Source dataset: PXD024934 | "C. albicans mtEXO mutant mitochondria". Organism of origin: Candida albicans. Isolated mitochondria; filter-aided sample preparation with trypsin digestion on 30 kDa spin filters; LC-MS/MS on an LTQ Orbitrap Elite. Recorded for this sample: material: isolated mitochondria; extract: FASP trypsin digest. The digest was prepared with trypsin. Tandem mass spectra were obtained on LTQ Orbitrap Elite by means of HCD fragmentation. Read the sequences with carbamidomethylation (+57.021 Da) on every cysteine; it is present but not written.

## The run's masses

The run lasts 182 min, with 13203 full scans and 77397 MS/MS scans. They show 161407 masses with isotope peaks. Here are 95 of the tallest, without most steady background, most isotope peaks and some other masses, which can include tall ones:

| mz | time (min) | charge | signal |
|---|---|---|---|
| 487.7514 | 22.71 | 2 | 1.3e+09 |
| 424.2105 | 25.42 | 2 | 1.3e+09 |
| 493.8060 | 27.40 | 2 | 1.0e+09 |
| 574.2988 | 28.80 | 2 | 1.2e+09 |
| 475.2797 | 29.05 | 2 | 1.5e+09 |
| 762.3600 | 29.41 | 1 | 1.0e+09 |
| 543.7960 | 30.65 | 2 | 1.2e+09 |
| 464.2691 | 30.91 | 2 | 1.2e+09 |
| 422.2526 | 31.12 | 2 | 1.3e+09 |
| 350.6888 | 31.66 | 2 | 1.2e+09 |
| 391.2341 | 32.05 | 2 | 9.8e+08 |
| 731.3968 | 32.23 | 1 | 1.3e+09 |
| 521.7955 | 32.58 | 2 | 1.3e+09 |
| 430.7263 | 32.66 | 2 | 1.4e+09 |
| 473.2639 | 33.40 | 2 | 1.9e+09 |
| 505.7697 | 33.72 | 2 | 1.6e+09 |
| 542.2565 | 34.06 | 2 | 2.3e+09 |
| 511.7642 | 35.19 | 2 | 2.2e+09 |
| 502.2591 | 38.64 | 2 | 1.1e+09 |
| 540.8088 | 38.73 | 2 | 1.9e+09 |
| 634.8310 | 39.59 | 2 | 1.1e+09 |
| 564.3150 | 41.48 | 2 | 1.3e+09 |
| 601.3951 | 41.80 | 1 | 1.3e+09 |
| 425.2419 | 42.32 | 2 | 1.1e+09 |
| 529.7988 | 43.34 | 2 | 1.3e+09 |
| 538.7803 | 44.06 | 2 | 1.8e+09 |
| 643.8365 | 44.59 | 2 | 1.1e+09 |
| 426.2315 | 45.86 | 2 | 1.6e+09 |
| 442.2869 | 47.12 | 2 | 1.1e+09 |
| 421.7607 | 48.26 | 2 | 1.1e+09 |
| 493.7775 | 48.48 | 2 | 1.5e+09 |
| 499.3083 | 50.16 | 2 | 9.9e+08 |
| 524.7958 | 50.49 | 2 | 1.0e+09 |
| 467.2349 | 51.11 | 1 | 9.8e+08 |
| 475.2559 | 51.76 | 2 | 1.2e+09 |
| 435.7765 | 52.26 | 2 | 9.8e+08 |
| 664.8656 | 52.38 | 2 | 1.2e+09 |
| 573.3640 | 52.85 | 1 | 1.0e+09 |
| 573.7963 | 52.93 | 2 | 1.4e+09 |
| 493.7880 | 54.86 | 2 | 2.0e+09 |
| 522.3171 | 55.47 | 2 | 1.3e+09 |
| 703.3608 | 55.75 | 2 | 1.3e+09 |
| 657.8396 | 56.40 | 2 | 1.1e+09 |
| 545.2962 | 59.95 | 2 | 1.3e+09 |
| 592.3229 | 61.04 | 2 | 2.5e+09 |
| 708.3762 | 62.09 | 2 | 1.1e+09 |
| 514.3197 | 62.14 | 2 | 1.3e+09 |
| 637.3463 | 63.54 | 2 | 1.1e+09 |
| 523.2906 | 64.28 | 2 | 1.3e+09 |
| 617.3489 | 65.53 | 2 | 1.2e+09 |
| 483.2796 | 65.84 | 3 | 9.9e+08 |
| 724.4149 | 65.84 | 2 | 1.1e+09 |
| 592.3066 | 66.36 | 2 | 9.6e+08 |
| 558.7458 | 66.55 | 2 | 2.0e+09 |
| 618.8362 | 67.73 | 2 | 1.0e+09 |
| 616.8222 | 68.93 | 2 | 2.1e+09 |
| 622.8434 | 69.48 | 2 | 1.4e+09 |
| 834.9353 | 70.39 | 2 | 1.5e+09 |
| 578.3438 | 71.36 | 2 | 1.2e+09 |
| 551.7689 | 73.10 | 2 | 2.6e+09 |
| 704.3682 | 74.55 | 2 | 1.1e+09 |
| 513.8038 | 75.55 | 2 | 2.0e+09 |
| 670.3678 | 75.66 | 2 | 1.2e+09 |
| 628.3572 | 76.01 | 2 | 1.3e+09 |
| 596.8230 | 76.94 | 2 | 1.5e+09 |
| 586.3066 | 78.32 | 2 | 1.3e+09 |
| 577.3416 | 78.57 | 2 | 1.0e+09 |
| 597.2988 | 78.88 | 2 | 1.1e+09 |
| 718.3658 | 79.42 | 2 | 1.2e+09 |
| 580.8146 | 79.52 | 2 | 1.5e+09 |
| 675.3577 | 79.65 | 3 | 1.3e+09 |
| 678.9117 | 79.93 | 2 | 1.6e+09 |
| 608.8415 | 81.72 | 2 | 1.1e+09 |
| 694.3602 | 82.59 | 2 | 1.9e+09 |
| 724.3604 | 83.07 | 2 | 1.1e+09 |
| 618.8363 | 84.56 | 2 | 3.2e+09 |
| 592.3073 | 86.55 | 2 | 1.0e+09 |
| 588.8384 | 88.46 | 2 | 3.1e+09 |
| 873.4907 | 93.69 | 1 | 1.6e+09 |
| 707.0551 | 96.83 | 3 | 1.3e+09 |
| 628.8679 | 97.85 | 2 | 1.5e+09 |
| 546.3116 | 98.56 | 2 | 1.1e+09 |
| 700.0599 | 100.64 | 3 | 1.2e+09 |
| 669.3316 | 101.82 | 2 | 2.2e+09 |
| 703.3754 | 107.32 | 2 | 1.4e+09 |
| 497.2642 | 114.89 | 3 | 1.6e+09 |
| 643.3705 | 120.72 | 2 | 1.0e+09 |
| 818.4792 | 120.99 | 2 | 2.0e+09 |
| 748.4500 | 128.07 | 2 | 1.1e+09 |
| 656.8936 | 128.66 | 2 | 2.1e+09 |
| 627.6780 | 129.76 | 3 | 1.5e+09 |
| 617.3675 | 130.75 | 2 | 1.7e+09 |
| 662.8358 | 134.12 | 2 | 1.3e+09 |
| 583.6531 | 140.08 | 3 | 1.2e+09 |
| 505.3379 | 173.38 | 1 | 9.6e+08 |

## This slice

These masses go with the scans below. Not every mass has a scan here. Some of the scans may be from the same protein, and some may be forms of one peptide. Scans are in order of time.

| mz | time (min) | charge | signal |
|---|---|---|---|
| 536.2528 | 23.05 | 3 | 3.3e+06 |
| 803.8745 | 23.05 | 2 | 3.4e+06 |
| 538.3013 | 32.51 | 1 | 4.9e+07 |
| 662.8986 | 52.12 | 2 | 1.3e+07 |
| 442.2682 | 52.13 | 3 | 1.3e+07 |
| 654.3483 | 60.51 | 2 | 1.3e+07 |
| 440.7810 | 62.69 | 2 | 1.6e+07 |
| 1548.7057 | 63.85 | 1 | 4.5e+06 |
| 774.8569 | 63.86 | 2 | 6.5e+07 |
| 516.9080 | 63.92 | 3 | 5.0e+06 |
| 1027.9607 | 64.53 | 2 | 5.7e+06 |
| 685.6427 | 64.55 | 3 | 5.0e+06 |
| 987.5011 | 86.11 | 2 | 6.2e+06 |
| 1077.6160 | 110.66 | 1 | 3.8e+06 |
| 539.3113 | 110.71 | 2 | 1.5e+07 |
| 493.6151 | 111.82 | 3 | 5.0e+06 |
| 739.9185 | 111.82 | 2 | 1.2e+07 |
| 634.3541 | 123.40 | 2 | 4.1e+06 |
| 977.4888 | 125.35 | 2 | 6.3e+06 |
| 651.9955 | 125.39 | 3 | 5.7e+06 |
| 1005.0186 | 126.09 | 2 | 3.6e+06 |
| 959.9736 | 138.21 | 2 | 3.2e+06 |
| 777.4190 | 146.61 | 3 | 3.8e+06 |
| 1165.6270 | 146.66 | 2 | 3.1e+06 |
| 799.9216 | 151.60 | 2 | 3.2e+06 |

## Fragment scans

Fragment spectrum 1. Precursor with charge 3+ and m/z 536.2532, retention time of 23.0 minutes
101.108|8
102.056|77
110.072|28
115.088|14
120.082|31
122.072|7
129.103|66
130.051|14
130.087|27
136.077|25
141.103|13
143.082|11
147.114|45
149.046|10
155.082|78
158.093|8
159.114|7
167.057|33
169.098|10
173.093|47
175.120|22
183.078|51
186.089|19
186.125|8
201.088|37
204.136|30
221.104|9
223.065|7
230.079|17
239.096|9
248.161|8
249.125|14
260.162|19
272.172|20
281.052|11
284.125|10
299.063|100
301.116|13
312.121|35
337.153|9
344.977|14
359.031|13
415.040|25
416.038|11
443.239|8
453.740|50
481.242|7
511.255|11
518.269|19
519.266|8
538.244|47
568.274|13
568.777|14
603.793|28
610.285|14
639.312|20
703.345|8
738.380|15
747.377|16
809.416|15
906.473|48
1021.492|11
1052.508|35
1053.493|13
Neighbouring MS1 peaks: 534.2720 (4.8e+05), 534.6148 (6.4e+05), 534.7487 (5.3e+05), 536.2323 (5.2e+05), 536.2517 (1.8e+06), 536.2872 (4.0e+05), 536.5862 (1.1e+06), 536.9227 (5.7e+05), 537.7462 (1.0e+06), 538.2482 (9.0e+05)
Putative IDs: {"EAEAANDPAKENYGK": "secure"}
From: Aspartate--tRNA ligase, cytoplasmic (DPS1-1, Q59UF7)
Fragment assignments: 147.11: y1, 204.14: y2, 481.24: y4, 610.29: y5, 738.38: y6, 809.42: y7, 906.47: y8, 453.74: y8²⁺, 1021.49: y9, 511.26: y9²⁺, 568.27: y10²⁺, 603.79: y11²⁺, 639.31: y12²⁺, 201.09: b2, 129.10: y1-H2O, 130.09: y1-NH3, 186.13: y2-H2O, 183.08: b2-H2O, 312.12: b3-H2O, 102.06: a1, 173.09: a2, 115.09: internal AA-CO, 141.10: internal PA-CO, 143.08: internal AA, 158.09: internal AN-CO, 169.10: internal PA, 186.09: internal AN, 230.08: internal ND, 284.13: internal DPA, 301.12: internal AND, 703.35: internal PAKENY, 101.11: imm(K), 136.08: imm(Y), 568.78: y10²⁺ isotope

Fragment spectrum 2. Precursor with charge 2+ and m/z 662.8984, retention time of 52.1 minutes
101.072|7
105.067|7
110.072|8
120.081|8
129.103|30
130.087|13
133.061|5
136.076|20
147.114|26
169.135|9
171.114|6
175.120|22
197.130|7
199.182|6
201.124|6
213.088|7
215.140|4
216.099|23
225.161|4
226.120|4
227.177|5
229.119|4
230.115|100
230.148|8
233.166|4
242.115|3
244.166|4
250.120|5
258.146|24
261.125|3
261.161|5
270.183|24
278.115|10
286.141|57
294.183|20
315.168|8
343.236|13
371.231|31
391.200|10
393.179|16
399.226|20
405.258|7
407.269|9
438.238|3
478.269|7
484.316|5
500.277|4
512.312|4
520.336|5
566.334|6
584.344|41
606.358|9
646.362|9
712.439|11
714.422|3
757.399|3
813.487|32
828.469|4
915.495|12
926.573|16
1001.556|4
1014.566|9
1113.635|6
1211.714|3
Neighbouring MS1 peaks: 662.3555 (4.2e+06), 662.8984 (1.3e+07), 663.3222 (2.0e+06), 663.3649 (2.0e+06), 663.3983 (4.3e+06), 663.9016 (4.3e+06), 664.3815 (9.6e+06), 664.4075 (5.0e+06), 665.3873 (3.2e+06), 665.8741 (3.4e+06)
Putative IDs: {"IGDLITKPGSPVK": "secure"}
From: Ribosome dissociation factor GTPase (CAALFM_C704260WA, A0A1D8PRL2)
Fragment assignments: 147.11: y1, 343.24: y3, 584.34: y6, 712.44: y7, 813.49: y8, 926.57: y9, 520.34: y10²⁺, 1211.71: y12, 606.36: y12²⁺, 171.11: b2, 286.14: b3, 399.23: b4, 512.31: b5, 371.23: b7²⁺, 129.10: y1-H2O, 130.09: y1-NH3, 566.33: y6-H2O, 258.15: a3, 484.32: a5, 242.12: internal PGS, 438.24: internal PGSPV

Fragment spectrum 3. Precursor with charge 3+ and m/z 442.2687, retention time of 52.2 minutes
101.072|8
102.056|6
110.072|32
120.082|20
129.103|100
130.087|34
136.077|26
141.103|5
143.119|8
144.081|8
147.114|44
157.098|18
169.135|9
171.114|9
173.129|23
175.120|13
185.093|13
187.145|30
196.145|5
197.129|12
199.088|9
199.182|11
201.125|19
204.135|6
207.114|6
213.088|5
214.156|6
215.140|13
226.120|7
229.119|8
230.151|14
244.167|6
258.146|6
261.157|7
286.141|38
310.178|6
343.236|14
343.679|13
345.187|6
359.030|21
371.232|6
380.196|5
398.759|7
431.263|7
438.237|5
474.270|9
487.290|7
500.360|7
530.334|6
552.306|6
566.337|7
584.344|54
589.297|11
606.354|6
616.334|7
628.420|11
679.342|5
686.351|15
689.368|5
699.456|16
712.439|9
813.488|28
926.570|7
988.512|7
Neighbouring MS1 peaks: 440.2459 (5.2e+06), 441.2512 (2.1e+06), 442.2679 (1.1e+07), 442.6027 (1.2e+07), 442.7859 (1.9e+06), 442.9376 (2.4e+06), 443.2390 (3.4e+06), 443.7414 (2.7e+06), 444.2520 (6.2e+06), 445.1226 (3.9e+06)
Same neutral mass as scan 2, at another charge and at about the same time. The peaks in common include scan 2's b7²⁺, y1, y3, y6, y7, y8, y9 and y12²⁺.
Putative IDs: {"IGDLITKPGSPVK": "secure"}
From: Ribosome dissociation factor GTPase (CAALFM_C704260WA, A0A1D8PRL2)
Fragment assignments: 147.11: y1, 343.24: y3, 487.29: y5, 584.34: y6, 712.44: y7, 813.49: y8, 926.57: y9, 606.35: y12²⁺, 171.11: b2, 286.14: b3, 371.23: b7²⁺, 129.10: y1-H2O, 130.09: y1-NH3, 566.34: y6-H2O, 143.12: a2, 258.15: a3, 438.24: internal PGSPV

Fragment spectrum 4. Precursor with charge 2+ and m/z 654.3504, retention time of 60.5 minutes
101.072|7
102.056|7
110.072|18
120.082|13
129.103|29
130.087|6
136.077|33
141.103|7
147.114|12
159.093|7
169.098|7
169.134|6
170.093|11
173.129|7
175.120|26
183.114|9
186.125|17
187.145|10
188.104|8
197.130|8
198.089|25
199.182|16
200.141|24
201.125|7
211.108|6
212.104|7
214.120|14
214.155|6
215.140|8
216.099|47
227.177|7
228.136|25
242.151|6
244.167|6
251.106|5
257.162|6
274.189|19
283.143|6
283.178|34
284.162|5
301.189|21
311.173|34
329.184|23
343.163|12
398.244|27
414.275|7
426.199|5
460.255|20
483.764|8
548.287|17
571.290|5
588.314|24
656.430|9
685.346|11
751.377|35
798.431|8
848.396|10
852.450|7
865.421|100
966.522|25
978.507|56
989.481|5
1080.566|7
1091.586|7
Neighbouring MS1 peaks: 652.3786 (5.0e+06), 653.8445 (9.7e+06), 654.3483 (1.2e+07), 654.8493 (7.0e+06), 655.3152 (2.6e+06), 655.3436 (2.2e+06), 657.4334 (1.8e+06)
Putative IDs: {"NLNPALHPFER": "probable"}
From: rRNA-processing protein (SOF1, Q5A7Q9)
Fragment assignments: 175.12: y1, 548.29: y4, 685.35: y5, 798.43: y6, 966.52: y8, 483.76: y8²⁺, 1080.57: y9, 228.14: b2, 852.45: y7-NH3, 211.11: b2-NH3, 200.14: a2, 283.14: internal NPA, 102.06: imm(E), 110.07: imm(H), 120.08: imm(F)
Probable second peptide in the scan: GGTLINYQGEVR/2 at m/z 653.84, with 216.10: b3, 274.19: y2, 329.18: b4, 460.26: y4, 588.31: y5, 751.38: y6, 865.42: y7, 978.51: y8, 1091.59: y9

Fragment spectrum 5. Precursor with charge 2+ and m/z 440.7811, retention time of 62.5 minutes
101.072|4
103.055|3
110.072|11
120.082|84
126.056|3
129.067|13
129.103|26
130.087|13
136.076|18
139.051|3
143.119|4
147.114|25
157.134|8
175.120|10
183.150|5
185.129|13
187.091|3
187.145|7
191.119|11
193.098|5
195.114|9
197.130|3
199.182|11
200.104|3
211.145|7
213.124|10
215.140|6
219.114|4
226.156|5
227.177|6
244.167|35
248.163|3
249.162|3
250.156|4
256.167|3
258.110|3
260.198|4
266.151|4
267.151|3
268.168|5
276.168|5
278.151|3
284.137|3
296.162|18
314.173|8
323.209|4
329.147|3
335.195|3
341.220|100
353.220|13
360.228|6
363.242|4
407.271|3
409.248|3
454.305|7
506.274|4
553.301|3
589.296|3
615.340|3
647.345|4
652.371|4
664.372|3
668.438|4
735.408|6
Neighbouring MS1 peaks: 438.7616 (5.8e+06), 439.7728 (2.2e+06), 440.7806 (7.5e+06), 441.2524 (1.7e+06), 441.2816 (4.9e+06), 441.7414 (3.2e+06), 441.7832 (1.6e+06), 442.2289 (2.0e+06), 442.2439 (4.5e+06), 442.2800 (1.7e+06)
Putative IDs: unknown

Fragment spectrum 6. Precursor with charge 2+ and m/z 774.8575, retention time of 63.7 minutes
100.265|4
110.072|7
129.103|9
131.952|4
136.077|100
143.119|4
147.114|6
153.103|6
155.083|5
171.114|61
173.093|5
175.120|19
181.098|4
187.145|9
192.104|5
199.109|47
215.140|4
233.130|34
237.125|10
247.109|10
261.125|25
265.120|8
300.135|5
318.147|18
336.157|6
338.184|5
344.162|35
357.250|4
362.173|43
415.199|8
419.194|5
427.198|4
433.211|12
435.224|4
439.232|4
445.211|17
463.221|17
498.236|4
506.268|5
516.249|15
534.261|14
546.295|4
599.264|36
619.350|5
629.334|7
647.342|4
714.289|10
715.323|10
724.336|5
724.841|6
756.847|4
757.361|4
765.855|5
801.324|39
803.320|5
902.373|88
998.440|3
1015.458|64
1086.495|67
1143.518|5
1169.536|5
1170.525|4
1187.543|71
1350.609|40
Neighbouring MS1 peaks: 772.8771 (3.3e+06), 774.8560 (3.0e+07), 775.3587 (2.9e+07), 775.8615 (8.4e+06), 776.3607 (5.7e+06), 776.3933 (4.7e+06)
Putative IDs: {"TPYTALTSDCTYR": "secure"}
From: NADH-ubiquinone oxidoreductase chain 4 (NAD4, Q9B8C8)
Fragment assignments: 175.12: y1, 338.18: y2, 439.23: y3, 599.26: y4, 714.29: y5, 801.32: y6, 902.37: y7, 1015.46: y8, 1086.50: y9, 1187.54: y10, 1350.61: y11, 724.34: y12²⁺, 199.11: b2, 362.17: b3, 463.22: b4, 534.26: b5, 647.34: b6, 998.44: y8-NH3, 1169.54: y10-H2O, 1170.53: y10-NH3, 715.32: y12-H2O²⁺, 181.10: b2-H2O, 344.16: b3-H2O, 445.21: b4-H2O, 516.25: b5-H2O, 629.33: b6-H2O, 171.11: a2, 435.22: a4, 506.27: a5, 619.35: a6, 765.86: precursor-H2O²⁺, 155.08: internal TA-H2O, 173.09: internal TA, 187.15: internal LT-CO, 215.14: internal LT, 233.13: internal PY-CO, 237.13: internal YT-CO, 247.11: internal YT-H2O, 261.13: internal PY, 265.12: internal YT, 318.15: internal YTA-H2O, 336.16: internal YTA, 433.21: internal PYTA, 546.30: internal PYTAL, 136.08: imm(Y), 724.84: y12²⁺ isotope

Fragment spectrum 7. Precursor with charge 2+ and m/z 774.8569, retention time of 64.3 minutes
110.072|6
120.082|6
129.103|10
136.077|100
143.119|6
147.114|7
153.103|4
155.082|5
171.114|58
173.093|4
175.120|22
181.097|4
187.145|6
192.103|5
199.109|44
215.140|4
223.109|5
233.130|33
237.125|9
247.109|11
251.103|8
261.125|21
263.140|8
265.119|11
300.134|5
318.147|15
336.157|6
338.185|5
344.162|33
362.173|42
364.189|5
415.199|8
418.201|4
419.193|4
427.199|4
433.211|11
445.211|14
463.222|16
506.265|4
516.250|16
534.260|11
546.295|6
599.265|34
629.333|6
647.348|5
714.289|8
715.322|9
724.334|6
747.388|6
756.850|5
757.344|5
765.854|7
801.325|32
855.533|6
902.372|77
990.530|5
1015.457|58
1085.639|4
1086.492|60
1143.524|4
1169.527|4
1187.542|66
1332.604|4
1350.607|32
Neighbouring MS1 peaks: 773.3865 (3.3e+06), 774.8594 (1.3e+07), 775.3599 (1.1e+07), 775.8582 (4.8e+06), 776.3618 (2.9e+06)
Same precursor as scan 6. Recurring here: scan 6's y5, y6, y7, y8, y9, y10, y11 and y12²⁺.
Putative IDs: {"TPYTALTSDCTYR": "secure"}
From: NADH-ubiquinone oxidoreductase chain 4 (NAD4, Q9B8C8)
Fragment assignments: 175.12: y1, 338.19: y2, 599.27: y4, 714.29: y5, 801.33: y6, 902.37: y7, 1015.46: y8, 1086.49: y9, 1187.54: y10, 1350.61: y11, 724.33: y12²⁺, 199.11: b2, 362.17: b3, 463.22: b4, 534.26: b5, 647.35: b6, 1169.53: y10-H2O, 1332.60: y11-H2O, 715.32: y12-H2O²⁺, 181.10: b2-H2O, 344.16: b3-H2O, 445.21: b4-H2O, 516.25: b5-H2O, 629.33: b6-H2O, 171.11: a2, 506.27: a5, 765.85: precursor-H2O²⁺, 155.08: internal TA-H2O, 173.09: internal TA, 187.15: internal LT-CO, 215.14: internal LT, 233.13: internal PY-CO, 237.13: internal YT-CO, 247.11: internal YT-H2O, 261.13: internal PY, 265.12: internal YT, 318.15: internal YTA-H2O, 336.16: internal YTA, 433.21: internal PYTA, 546.30: internal PYTAL, 136.08: imm(Y)

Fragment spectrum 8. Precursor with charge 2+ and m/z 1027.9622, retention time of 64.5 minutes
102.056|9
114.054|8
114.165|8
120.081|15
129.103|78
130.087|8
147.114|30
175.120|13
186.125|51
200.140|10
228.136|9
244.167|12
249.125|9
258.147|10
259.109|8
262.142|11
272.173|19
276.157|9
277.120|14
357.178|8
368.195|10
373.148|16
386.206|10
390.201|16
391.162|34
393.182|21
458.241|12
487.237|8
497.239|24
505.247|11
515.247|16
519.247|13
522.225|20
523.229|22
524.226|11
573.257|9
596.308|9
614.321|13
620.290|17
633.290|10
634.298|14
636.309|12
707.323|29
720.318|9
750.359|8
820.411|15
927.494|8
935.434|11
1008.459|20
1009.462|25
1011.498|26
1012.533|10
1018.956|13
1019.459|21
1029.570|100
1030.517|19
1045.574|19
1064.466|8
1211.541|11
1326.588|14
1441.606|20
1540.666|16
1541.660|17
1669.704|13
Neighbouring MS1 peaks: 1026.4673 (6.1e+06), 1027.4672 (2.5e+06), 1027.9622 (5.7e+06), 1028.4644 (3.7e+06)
Putative IDs: {"EAGKEVDDFEDLSTENEK": "secure"}
From: Aspartate--tRNA ligase, cytoplasmic (DPS1-1, Q59UF7)
Fragment assignments: 147.11: y1, 276.16: y2, 390.20: y3, 519.25: y4, 620.29: y5, 707.32: y6, 820.41: y7, 935.43: y8, 1064.47: y9, 1211.54: y10, 1326.59: y11, 1441.61: y12, 1540.67: y13, 1669.70: y14, 386.21: b4, 515.25: b5, 614.32: b6, 129.10: y1-H2O, 130.09: y1-NH3, 258.15: y2-H2O, 524.23: y9-NH3²⁺, 368.20: b4-H2O, 497.24: b5-H2O, 596.31: b6-H2O, 102.06: a1, 1018.96: precursor-H2O²⁺, 1019.46: precursor-NH3²⁺, 120.08: imm(F), 1541.66: y13 isotope

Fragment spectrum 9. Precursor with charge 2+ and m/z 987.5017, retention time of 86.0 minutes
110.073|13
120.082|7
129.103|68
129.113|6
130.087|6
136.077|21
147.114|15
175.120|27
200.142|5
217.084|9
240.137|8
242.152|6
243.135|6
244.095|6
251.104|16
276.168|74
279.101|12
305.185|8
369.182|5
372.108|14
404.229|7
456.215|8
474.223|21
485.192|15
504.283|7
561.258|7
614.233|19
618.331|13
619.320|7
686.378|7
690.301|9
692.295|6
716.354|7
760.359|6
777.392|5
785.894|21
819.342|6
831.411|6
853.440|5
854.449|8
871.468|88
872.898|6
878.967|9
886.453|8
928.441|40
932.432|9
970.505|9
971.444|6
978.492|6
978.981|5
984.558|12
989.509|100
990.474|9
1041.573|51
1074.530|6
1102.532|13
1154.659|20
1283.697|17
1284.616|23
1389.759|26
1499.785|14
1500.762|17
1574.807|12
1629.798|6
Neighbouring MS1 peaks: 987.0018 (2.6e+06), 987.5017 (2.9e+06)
Putative IDs: {"SEKESEELGLPGVNLDTR picked at isotope +1": "secure"}
From: Aspartate--tRNA ligase, cytoplasmic (DPS1-1, Q59UF7)
Fragment assignments: 175.12: y1, 276.17: y2, 504.28: y4, 618.33: y5, 871.47: y8, 984.56: y9, 1041.57: y10, 1154.66: y11, 1283.70: y12, 1499.79: y14, 878.97: y16²⁺, 217.08: b2, 474.22: b4, 561.26: b5, 690.30: b6, 819.34: b7, 932.43: b8, 1102.53: b10, 854.45: y8-NH3, 456.22: b4-H2O, 971.44: b9-H2O, 978.49: precursor-NH3²⁺, 243.14: internal EL

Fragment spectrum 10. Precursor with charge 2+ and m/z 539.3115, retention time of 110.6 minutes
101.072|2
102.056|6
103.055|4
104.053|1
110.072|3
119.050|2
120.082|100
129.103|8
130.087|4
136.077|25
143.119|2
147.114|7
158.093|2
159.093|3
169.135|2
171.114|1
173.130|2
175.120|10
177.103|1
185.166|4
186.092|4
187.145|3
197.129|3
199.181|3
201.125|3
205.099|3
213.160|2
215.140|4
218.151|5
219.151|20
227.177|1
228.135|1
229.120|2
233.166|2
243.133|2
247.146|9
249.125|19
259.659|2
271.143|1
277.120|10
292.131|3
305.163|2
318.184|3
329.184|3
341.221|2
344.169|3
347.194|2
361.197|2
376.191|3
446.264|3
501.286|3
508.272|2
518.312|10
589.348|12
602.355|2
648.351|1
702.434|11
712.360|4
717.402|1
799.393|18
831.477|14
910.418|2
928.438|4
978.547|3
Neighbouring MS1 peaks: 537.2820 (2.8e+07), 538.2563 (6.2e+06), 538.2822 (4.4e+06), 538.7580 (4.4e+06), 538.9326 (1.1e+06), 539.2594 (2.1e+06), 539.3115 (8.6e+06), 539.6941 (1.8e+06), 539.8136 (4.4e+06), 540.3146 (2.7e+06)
Putative IDs: {"VFEIAPVFR": "secure"}
From: Aspartate--tRNA ligase, cytoplasmic (DPS1-1, Q59UF7)
Fragment assignments: 175.12: y1, 518.31: y4, 259.66: y4²⁺, 589.35: y5, 702.43: y6, 831.48: y7, 978.55: y8, 247.15: b2, 376.19: b3, 158.09: y1-NH3, 305.16: y2-NH3, 501.29: y4-NH3, 219.15: a2, 169.14: internal PV-CO, 197.13: internal PV, 215.14: internal EI-CO, 243.13: internal EI, 102.06: imm(E), 120.08: imm(F)
Probable second peptide in the scan: FESGFFWR/2 at m/z 538.26, with 277.12: b2, 508.27: y3, 712.36: y5, 799.39: y6, 928.44: y7

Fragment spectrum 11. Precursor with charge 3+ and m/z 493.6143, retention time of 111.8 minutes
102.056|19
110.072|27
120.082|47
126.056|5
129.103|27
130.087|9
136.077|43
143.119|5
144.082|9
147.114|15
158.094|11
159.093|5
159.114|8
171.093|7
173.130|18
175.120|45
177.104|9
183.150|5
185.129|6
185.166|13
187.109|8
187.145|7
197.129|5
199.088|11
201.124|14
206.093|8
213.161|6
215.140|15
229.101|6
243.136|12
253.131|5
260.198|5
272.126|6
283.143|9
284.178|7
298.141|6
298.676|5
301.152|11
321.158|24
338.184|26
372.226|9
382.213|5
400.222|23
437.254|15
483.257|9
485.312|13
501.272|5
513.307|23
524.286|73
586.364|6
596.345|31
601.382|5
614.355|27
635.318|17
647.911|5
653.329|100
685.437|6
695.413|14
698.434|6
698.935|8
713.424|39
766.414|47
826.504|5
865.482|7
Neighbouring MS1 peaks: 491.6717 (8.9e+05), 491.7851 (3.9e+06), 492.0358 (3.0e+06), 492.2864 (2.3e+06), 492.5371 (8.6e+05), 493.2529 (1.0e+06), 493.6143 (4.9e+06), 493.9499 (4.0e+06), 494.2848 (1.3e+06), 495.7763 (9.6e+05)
Putative IDs: {"KGDVITVIESVYR": "secure"}
From: Class E vacuolar protein-sorting machinery protein HSE1 (HSE1, Q5A895)
Fragment assignments: 175.12: y1, 338.18: y2, 437.25: y3, 524.29: y4, 653.33: y5, 766.41: y6, 865.48: y7, 301.15: b3, 400.22: b4, 513.31: b5, 614.36: b6, 713.42: b7, 826.50: b8, 158.09: y1-NH3, 321.16: y2-NH3, 635.32: y5-H2O, 283.14: b3-H2O, 382.21: b4-H2O, 596.35: b6-H2O, 298.68: b6-H2O²⁺, 695.41: b7-H2O, 372.23: a4, 485.31: a5, 159.11: internal SV-CO, 173.13: internal TV-CO, 185.17: internal VI-CO, 187.11: internal SV, 187.15: internal IT-CO, 197.13: internal IT-H2O, 201.12: internal TV, 213.16: internal VI, 215.14: internal IT, 243.14: internal IE, 272.13: internal GDV, 102.06: imm(E), 136.08: imm(Y)

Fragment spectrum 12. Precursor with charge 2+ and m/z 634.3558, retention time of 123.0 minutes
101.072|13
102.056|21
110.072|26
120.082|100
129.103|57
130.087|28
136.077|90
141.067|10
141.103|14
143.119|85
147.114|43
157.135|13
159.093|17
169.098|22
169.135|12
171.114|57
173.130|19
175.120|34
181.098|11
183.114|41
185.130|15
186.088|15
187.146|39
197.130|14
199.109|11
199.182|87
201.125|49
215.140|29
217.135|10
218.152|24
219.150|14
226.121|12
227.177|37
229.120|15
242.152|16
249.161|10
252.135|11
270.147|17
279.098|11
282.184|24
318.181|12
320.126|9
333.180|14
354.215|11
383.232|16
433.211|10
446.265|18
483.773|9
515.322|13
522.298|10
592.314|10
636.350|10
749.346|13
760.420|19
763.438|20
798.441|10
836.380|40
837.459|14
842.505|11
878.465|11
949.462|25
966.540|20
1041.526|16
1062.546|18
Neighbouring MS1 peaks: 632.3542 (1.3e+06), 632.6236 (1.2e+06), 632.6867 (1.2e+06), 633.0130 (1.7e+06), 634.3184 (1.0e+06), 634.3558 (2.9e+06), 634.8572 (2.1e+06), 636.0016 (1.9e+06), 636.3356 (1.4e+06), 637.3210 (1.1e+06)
Putative IDs: {"LLYDFGIIDAK": "secure"}
From: Ribosome dissociation factor GTPase (CAALFM_C704260WA, A0A1D8PRL2)
Fragment assignments: 147.11: y1, 218.15: y2, 333.18: y3, 446.27: y4, 763.44: y7, 878.47: y8, 1041.53: y9, 227.18: b2, 129.10: y1-H2O, 130.09: y1-NH3, 201.13: y2-NH3, 199.18: a2, 320.13: internal DFG, 433.21: internal DFGI, 120.08: imm(F), 136.08: imm(Y)

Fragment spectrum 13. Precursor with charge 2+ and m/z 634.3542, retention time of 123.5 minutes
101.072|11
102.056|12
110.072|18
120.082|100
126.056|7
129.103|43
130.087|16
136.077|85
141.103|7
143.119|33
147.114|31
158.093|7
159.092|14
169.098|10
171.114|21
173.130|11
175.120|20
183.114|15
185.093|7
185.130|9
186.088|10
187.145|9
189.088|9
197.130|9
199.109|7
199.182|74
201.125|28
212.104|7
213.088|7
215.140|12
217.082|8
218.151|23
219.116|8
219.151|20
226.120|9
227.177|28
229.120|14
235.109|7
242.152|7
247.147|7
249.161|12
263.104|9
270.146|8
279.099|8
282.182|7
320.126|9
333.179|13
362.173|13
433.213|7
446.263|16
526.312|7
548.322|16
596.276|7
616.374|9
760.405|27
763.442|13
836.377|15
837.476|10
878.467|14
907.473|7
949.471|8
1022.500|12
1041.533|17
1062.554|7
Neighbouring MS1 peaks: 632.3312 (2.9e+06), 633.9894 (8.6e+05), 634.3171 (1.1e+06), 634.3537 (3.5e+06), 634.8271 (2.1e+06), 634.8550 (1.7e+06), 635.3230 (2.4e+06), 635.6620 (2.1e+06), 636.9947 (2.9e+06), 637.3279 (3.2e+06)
Same precursor as scan 12. Recurring here: scan 12's b2, y1, y2, y3, y4, y7, y8 and y9.
Putative IDs: {"LLYDFGIIDAK": "secure"}
From: Ribosome dissociation factor GTPase (CAALFM_C704260WA, A0A1D8PRL2)
Fragment assignments: 147.11: y1, 218.15: y2, 333.18: y3, 446.26: y4, 616.37: y6, 763.44: y7, 878.47: y8, 1041.53: y9, 227.18: b2, 129.10: y1-H2O, 130.09: y1-NH3, 201.13: y2-NH3, 199.18: a2, 143.12: internal GI-CO, 171.11: internal GI, 229.12: internal ID, 235.11: internal DF-CO, 263.10: internal DF, 279.10: internal YD, 320.13: internal DFG, 433.21: internal DFGI, 120.08: imm(F), 136.08: imm(Y)

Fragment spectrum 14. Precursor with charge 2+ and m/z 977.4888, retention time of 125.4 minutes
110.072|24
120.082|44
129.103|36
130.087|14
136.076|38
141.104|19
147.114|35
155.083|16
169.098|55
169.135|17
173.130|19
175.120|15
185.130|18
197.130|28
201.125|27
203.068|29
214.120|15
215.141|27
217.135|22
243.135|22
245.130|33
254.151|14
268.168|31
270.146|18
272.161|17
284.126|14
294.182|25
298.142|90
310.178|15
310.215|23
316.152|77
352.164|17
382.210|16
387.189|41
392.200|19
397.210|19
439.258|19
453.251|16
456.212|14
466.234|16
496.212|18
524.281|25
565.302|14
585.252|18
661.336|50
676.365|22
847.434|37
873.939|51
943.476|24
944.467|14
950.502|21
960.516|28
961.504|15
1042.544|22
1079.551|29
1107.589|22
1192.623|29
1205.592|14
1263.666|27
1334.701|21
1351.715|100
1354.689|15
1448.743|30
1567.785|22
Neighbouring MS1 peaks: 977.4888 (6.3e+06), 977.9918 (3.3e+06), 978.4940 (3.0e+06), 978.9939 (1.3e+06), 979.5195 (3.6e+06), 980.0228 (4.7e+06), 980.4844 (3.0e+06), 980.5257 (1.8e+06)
Putative IDs: {"DSLASEPFFLSVHDVYK": "secure"}
From: Ribosome dissociation factor GTPase (CAALFM_C704260WA, A0A1D8PRL2)
Fragment assignments: 147.11: y1, 310.18: y2, 524.28: y4, 661.34: y5, 847.43: y7, 960.52: y8, 1107.59: y9, 1351.72: y11, 676.37: y11²⁺, 1567.79: y13, 203.07: b2, 316.15: b3, 387.19: b4, 129.10: y1-H2O, 130.09: y1-NH3, 298.14: b3-H2O, 456.21: b5-H2O, 585.25: b6-H2O, 173.13: internal SL-CO, 185.13: internal LA, 201.13: internal SL, 217.14: internal PF-CO, 245.13: internal PF, 254.15: internal SLA-H2O, 272.16: internal SLA, 352.16: internal VHD, 392.20: internal PFF, 110.07: imm(H), 120.08: imm(F), 136.08: imm(Y)

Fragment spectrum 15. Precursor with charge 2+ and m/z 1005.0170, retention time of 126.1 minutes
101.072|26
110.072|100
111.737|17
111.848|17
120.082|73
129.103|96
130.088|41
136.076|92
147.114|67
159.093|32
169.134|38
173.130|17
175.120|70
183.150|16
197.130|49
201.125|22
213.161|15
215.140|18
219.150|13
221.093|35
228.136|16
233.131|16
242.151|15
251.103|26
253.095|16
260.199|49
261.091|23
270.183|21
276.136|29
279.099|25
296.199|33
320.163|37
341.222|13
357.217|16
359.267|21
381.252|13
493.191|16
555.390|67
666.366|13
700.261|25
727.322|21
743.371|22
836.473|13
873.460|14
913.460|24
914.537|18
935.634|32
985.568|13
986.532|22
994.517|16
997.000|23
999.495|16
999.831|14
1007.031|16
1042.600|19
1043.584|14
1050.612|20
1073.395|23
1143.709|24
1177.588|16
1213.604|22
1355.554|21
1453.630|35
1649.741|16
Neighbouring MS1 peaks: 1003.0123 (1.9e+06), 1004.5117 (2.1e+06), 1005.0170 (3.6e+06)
Putative IDs: unassigned

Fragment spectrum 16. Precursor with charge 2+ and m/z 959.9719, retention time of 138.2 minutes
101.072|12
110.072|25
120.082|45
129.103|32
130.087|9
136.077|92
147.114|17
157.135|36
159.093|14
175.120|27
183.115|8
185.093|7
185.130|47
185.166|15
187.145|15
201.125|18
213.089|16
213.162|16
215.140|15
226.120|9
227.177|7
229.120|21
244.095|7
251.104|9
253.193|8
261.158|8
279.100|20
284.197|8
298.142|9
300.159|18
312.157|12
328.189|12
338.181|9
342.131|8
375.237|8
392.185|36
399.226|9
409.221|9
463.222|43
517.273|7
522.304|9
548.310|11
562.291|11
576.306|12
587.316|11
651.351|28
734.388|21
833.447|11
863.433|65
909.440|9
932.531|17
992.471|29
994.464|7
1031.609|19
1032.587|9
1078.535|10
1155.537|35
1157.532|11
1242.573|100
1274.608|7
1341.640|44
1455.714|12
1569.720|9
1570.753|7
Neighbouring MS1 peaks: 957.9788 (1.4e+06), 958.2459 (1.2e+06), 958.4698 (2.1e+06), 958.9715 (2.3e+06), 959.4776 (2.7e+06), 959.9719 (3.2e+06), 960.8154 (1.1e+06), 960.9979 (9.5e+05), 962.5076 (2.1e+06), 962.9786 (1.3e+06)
Putative IDs: {"ALYDLVSYEPDELSFR picked at isotope +2": "secure"}
From: Class E vacuolar protein-sorting machinery protein HSE1 (HSE1, Q5A895)
Fragment assignments: 175.12: y1, 409.22: y3, 522.30: y4, 651.35: y5, 863.43: y7, 992.47: y8, 1155.54: y9, 1242.57: y10, 1341.64: y11, 185.13: b2, 463.22: b4, 576.31: b5, 157.14: a2, 548.31: a5, 183.12: internal LS-H2O, 185.09: internal PD-CO, 185.17: internal LV-CO, 201.13: internal LS, 213.09: internal PD, 213.16: internal LV, 229.12: internal DL, 251.10: internal SY, 279.10: internal YD, 328.19: internal DLV, 342.13: internal EPD, 392.19: internal LYD, 120.08: imm(F), 136.08: imm(Y)

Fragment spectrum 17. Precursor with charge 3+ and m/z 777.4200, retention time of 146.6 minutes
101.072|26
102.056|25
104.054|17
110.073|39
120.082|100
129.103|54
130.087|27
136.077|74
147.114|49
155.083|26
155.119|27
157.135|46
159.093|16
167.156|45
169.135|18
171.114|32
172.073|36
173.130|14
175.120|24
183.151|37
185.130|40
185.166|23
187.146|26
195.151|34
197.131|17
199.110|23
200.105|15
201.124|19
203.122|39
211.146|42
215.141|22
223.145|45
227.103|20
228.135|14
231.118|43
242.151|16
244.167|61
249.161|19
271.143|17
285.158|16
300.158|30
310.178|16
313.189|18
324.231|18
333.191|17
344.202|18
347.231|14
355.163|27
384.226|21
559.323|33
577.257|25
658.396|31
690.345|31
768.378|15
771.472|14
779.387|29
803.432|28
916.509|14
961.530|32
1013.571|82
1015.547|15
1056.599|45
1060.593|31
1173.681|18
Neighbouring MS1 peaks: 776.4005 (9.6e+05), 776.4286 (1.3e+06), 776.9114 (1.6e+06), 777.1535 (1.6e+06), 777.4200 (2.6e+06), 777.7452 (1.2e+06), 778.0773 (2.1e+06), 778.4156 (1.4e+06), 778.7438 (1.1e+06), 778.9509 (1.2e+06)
Putative IDs: {"IYTIQETPEQLPLLIEDASR picked at isotope +1": "probable"}
From: Aspartate--tRNA ligase, cytoplasmic (DPS1-1, Q59UF7)
Fragment assignments: 175.12: y1, 333.19: y3, 577.26: y5, 690.35: y6, 803.43: y7, 916.51: y8, 1013.57: y9, 249.16: a2, 101.07: imm(Q), 102.06: imm(E), 136.08: imm(Y)

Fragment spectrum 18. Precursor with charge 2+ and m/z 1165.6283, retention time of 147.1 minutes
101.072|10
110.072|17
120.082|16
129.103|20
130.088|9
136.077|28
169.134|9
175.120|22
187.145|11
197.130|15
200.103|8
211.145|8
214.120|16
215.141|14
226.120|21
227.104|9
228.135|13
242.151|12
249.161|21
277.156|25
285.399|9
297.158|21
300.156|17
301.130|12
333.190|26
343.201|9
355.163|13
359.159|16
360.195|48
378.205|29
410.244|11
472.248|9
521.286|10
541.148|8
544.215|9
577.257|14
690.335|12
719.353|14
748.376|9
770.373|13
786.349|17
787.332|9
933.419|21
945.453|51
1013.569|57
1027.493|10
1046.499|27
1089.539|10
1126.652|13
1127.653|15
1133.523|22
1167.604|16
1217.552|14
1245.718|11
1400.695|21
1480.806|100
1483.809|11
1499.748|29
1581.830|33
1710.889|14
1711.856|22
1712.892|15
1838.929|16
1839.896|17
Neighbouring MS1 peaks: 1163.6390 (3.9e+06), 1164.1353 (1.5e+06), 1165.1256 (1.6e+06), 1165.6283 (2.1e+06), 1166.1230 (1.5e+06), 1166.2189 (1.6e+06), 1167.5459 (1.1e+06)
Putative IDs: {"IYTIQETPEQLPLLIEDASR picked at isotope +1": "secure"}
From: Aspartate--tRNA ligase, cytoplasmic (DPS1-1, Q59UF7)
Fragment assignments: 175.12: y1, 333.19: y3, 577.26: y5, 690.34: y6, 1013.57: y9, 1126.65: y10, 1480.81: y13, 1581.83: y14, 1710.89: y15, 1838.93: y16, 277.16: b2, 378.21: b3, 360.20: b3-H2O, 249.16: a2, 343.20: internal TIQ, 355.16: internal PEQ, 359.16: internal QET, 101.07: imm(Q), 136.08: imm(Y), 1127.65: y10 isotope

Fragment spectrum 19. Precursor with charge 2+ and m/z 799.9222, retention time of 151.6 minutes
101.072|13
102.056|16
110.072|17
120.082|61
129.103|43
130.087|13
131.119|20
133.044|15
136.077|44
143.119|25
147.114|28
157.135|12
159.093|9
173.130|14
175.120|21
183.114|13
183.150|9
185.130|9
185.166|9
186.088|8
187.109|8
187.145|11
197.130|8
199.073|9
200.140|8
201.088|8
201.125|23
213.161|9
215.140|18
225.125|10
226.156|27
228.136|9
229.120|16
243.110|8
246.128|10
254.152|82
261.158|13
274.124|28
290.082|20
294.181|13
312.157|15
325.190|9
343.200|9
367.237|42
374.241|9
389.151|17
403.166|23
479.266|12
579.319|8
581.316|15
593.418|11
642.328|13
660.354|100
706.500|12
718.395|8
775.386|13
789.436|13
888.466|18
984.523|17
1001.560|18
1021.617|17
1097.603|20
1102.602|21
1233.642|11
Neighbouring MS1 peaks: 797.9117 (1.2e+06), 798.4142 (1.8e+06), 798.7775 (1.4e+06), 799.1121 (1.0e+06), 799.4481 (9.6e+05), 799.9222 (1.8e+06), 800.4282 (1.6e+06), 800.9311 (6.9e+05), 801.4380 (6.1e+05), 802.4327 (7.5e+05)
Putative IDs: {"ICEVLTQLYNAFK": "secure"}
From: Class E vacuolar protein-sorting machinery protein HSE1 (HSE1, Q5A895)
Fragment assignments: 147.11: y1, 294.18: y2, 479.27: y4, 642.33: y5, 984.52: y8, 1097.60: y9, 274.12: b2, 403.17: b3, 129.10: y1-H2O, 130.09: y1-NH3, 246.13: a2, 325.19: internal LTQ-H2O, 343.20: internal LTQ, 389.15: internal CEV, 101.07: imm(Q), 102.06: imm(E), 120.08: imm(F), 133.04: imm(C(cam)), 136.08: imm(Y)

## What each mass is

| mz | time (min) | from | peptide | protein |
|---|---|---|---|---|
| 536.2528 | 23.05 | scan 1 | EAEAANDPAKENYGK | DPS1-1 |
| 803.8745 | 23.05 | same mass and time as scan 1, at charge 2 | EAEAANDPAKENYGK | DPS1-1 |
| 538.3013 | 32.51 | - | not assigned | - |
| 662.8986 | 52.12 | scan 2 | IGDLITKPGSPVK | Ribosome dissociation factor GTPase (A0A1D8PRL2) |
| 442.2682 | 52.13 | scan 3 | IGDLITKPGSPVK | Ribosome dissociation factor GTPase (A0A1D8PRL2) |
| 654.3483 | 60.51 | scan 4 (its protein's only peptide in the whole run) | NLNPALHPFER | SOF1 (rests on one peptide) |
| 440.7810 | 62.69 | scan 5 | not assigned | - |
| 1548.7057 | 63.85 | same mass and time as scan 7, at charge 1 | TPYTALTSDCTYR | NAD4 |
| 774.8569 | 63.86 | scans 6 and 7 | TPYTALTSDCTYR | NAD4 |
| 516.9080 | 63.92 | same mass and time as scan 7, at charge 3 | TPYTALTSDCTYR | NAD4 |
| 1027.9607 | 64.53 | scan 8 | EAGKEVDDFEDLSTENEK | DPS1-1 |
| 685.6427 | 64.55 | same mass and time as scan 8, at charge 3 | EAGKEVDDFEDLSTENEK | DPS1-1 |
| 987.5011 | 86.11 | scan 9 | SEKESEELGLPGVNLDTR picked at isotope +1 | DPS1-1 |
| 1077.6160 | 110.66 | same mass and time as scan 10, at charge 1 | VFEIAPVFR | DPS1-1 |
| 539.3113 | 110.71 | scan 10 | VFEIAPVFR | DPS1-1 |
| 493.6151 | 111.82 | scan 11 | KGDVITVIESVYR | HSE1 |
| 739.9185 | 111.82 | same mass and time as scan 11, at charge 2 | KGDVITVIESVYR | HSE1 |
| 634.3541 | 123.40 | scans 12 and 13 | LLYDFGIIDAK | Ribosome dissociation factor GTPase (A0A1D8PRL2) |
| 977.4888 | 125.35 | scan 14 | DSLASEPFFLSVHDVYK | Ribosome dissociation factor GTPase (A0A1D8PRL2) |
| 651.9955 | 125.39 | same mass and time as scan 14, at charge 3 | DSLASEPFFLSVHDVYK | Ribosome dissociation factor GTPase (A0A1D8PRL2) |
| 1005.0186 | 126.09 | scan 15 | not assigned | - |
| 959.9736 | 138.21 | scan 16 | ALYDLVSYEPDELSFR picked at isotope +2 | HSE1 |
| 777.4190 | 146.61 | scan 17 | IYTIQETPEQLPLLIEDASR picked at isotope +1 | DPS1-1 |
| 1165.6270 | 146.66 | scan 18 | IYTIQETPEQLPLLIEDASR picked at isotope +1 | DPS1-1 |
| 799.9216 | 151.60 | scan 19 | ICEVLTQLYNAFK | HSE1 |

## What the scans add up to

- Scans 1, 8, 9, 10, 17 and 18: 5 peptides of Aspartate--tRNA ligase, cytoplasmic (DPS1-1, Q59UF7). These scans cover residues 83-97, 215-252, 338-346 and 432-449 of its 578 residues.
- Scans 2, 3, 12, 13 and 14: 3 peptides of Ribosome dissociation factor GTPase (CAALFM_C704260WA, A0A1D8PRL2). These scans cover residues 160-170, 367-383 and 454-466 of its 570 residues.
- Scans 11, 16 and 19: 3 peptides of Class E vacuolar protein-sorting machinery protein HSE1 (HSE1, Q5A895). These scans cover residues 107-119 and 219-247 of its 498 residues.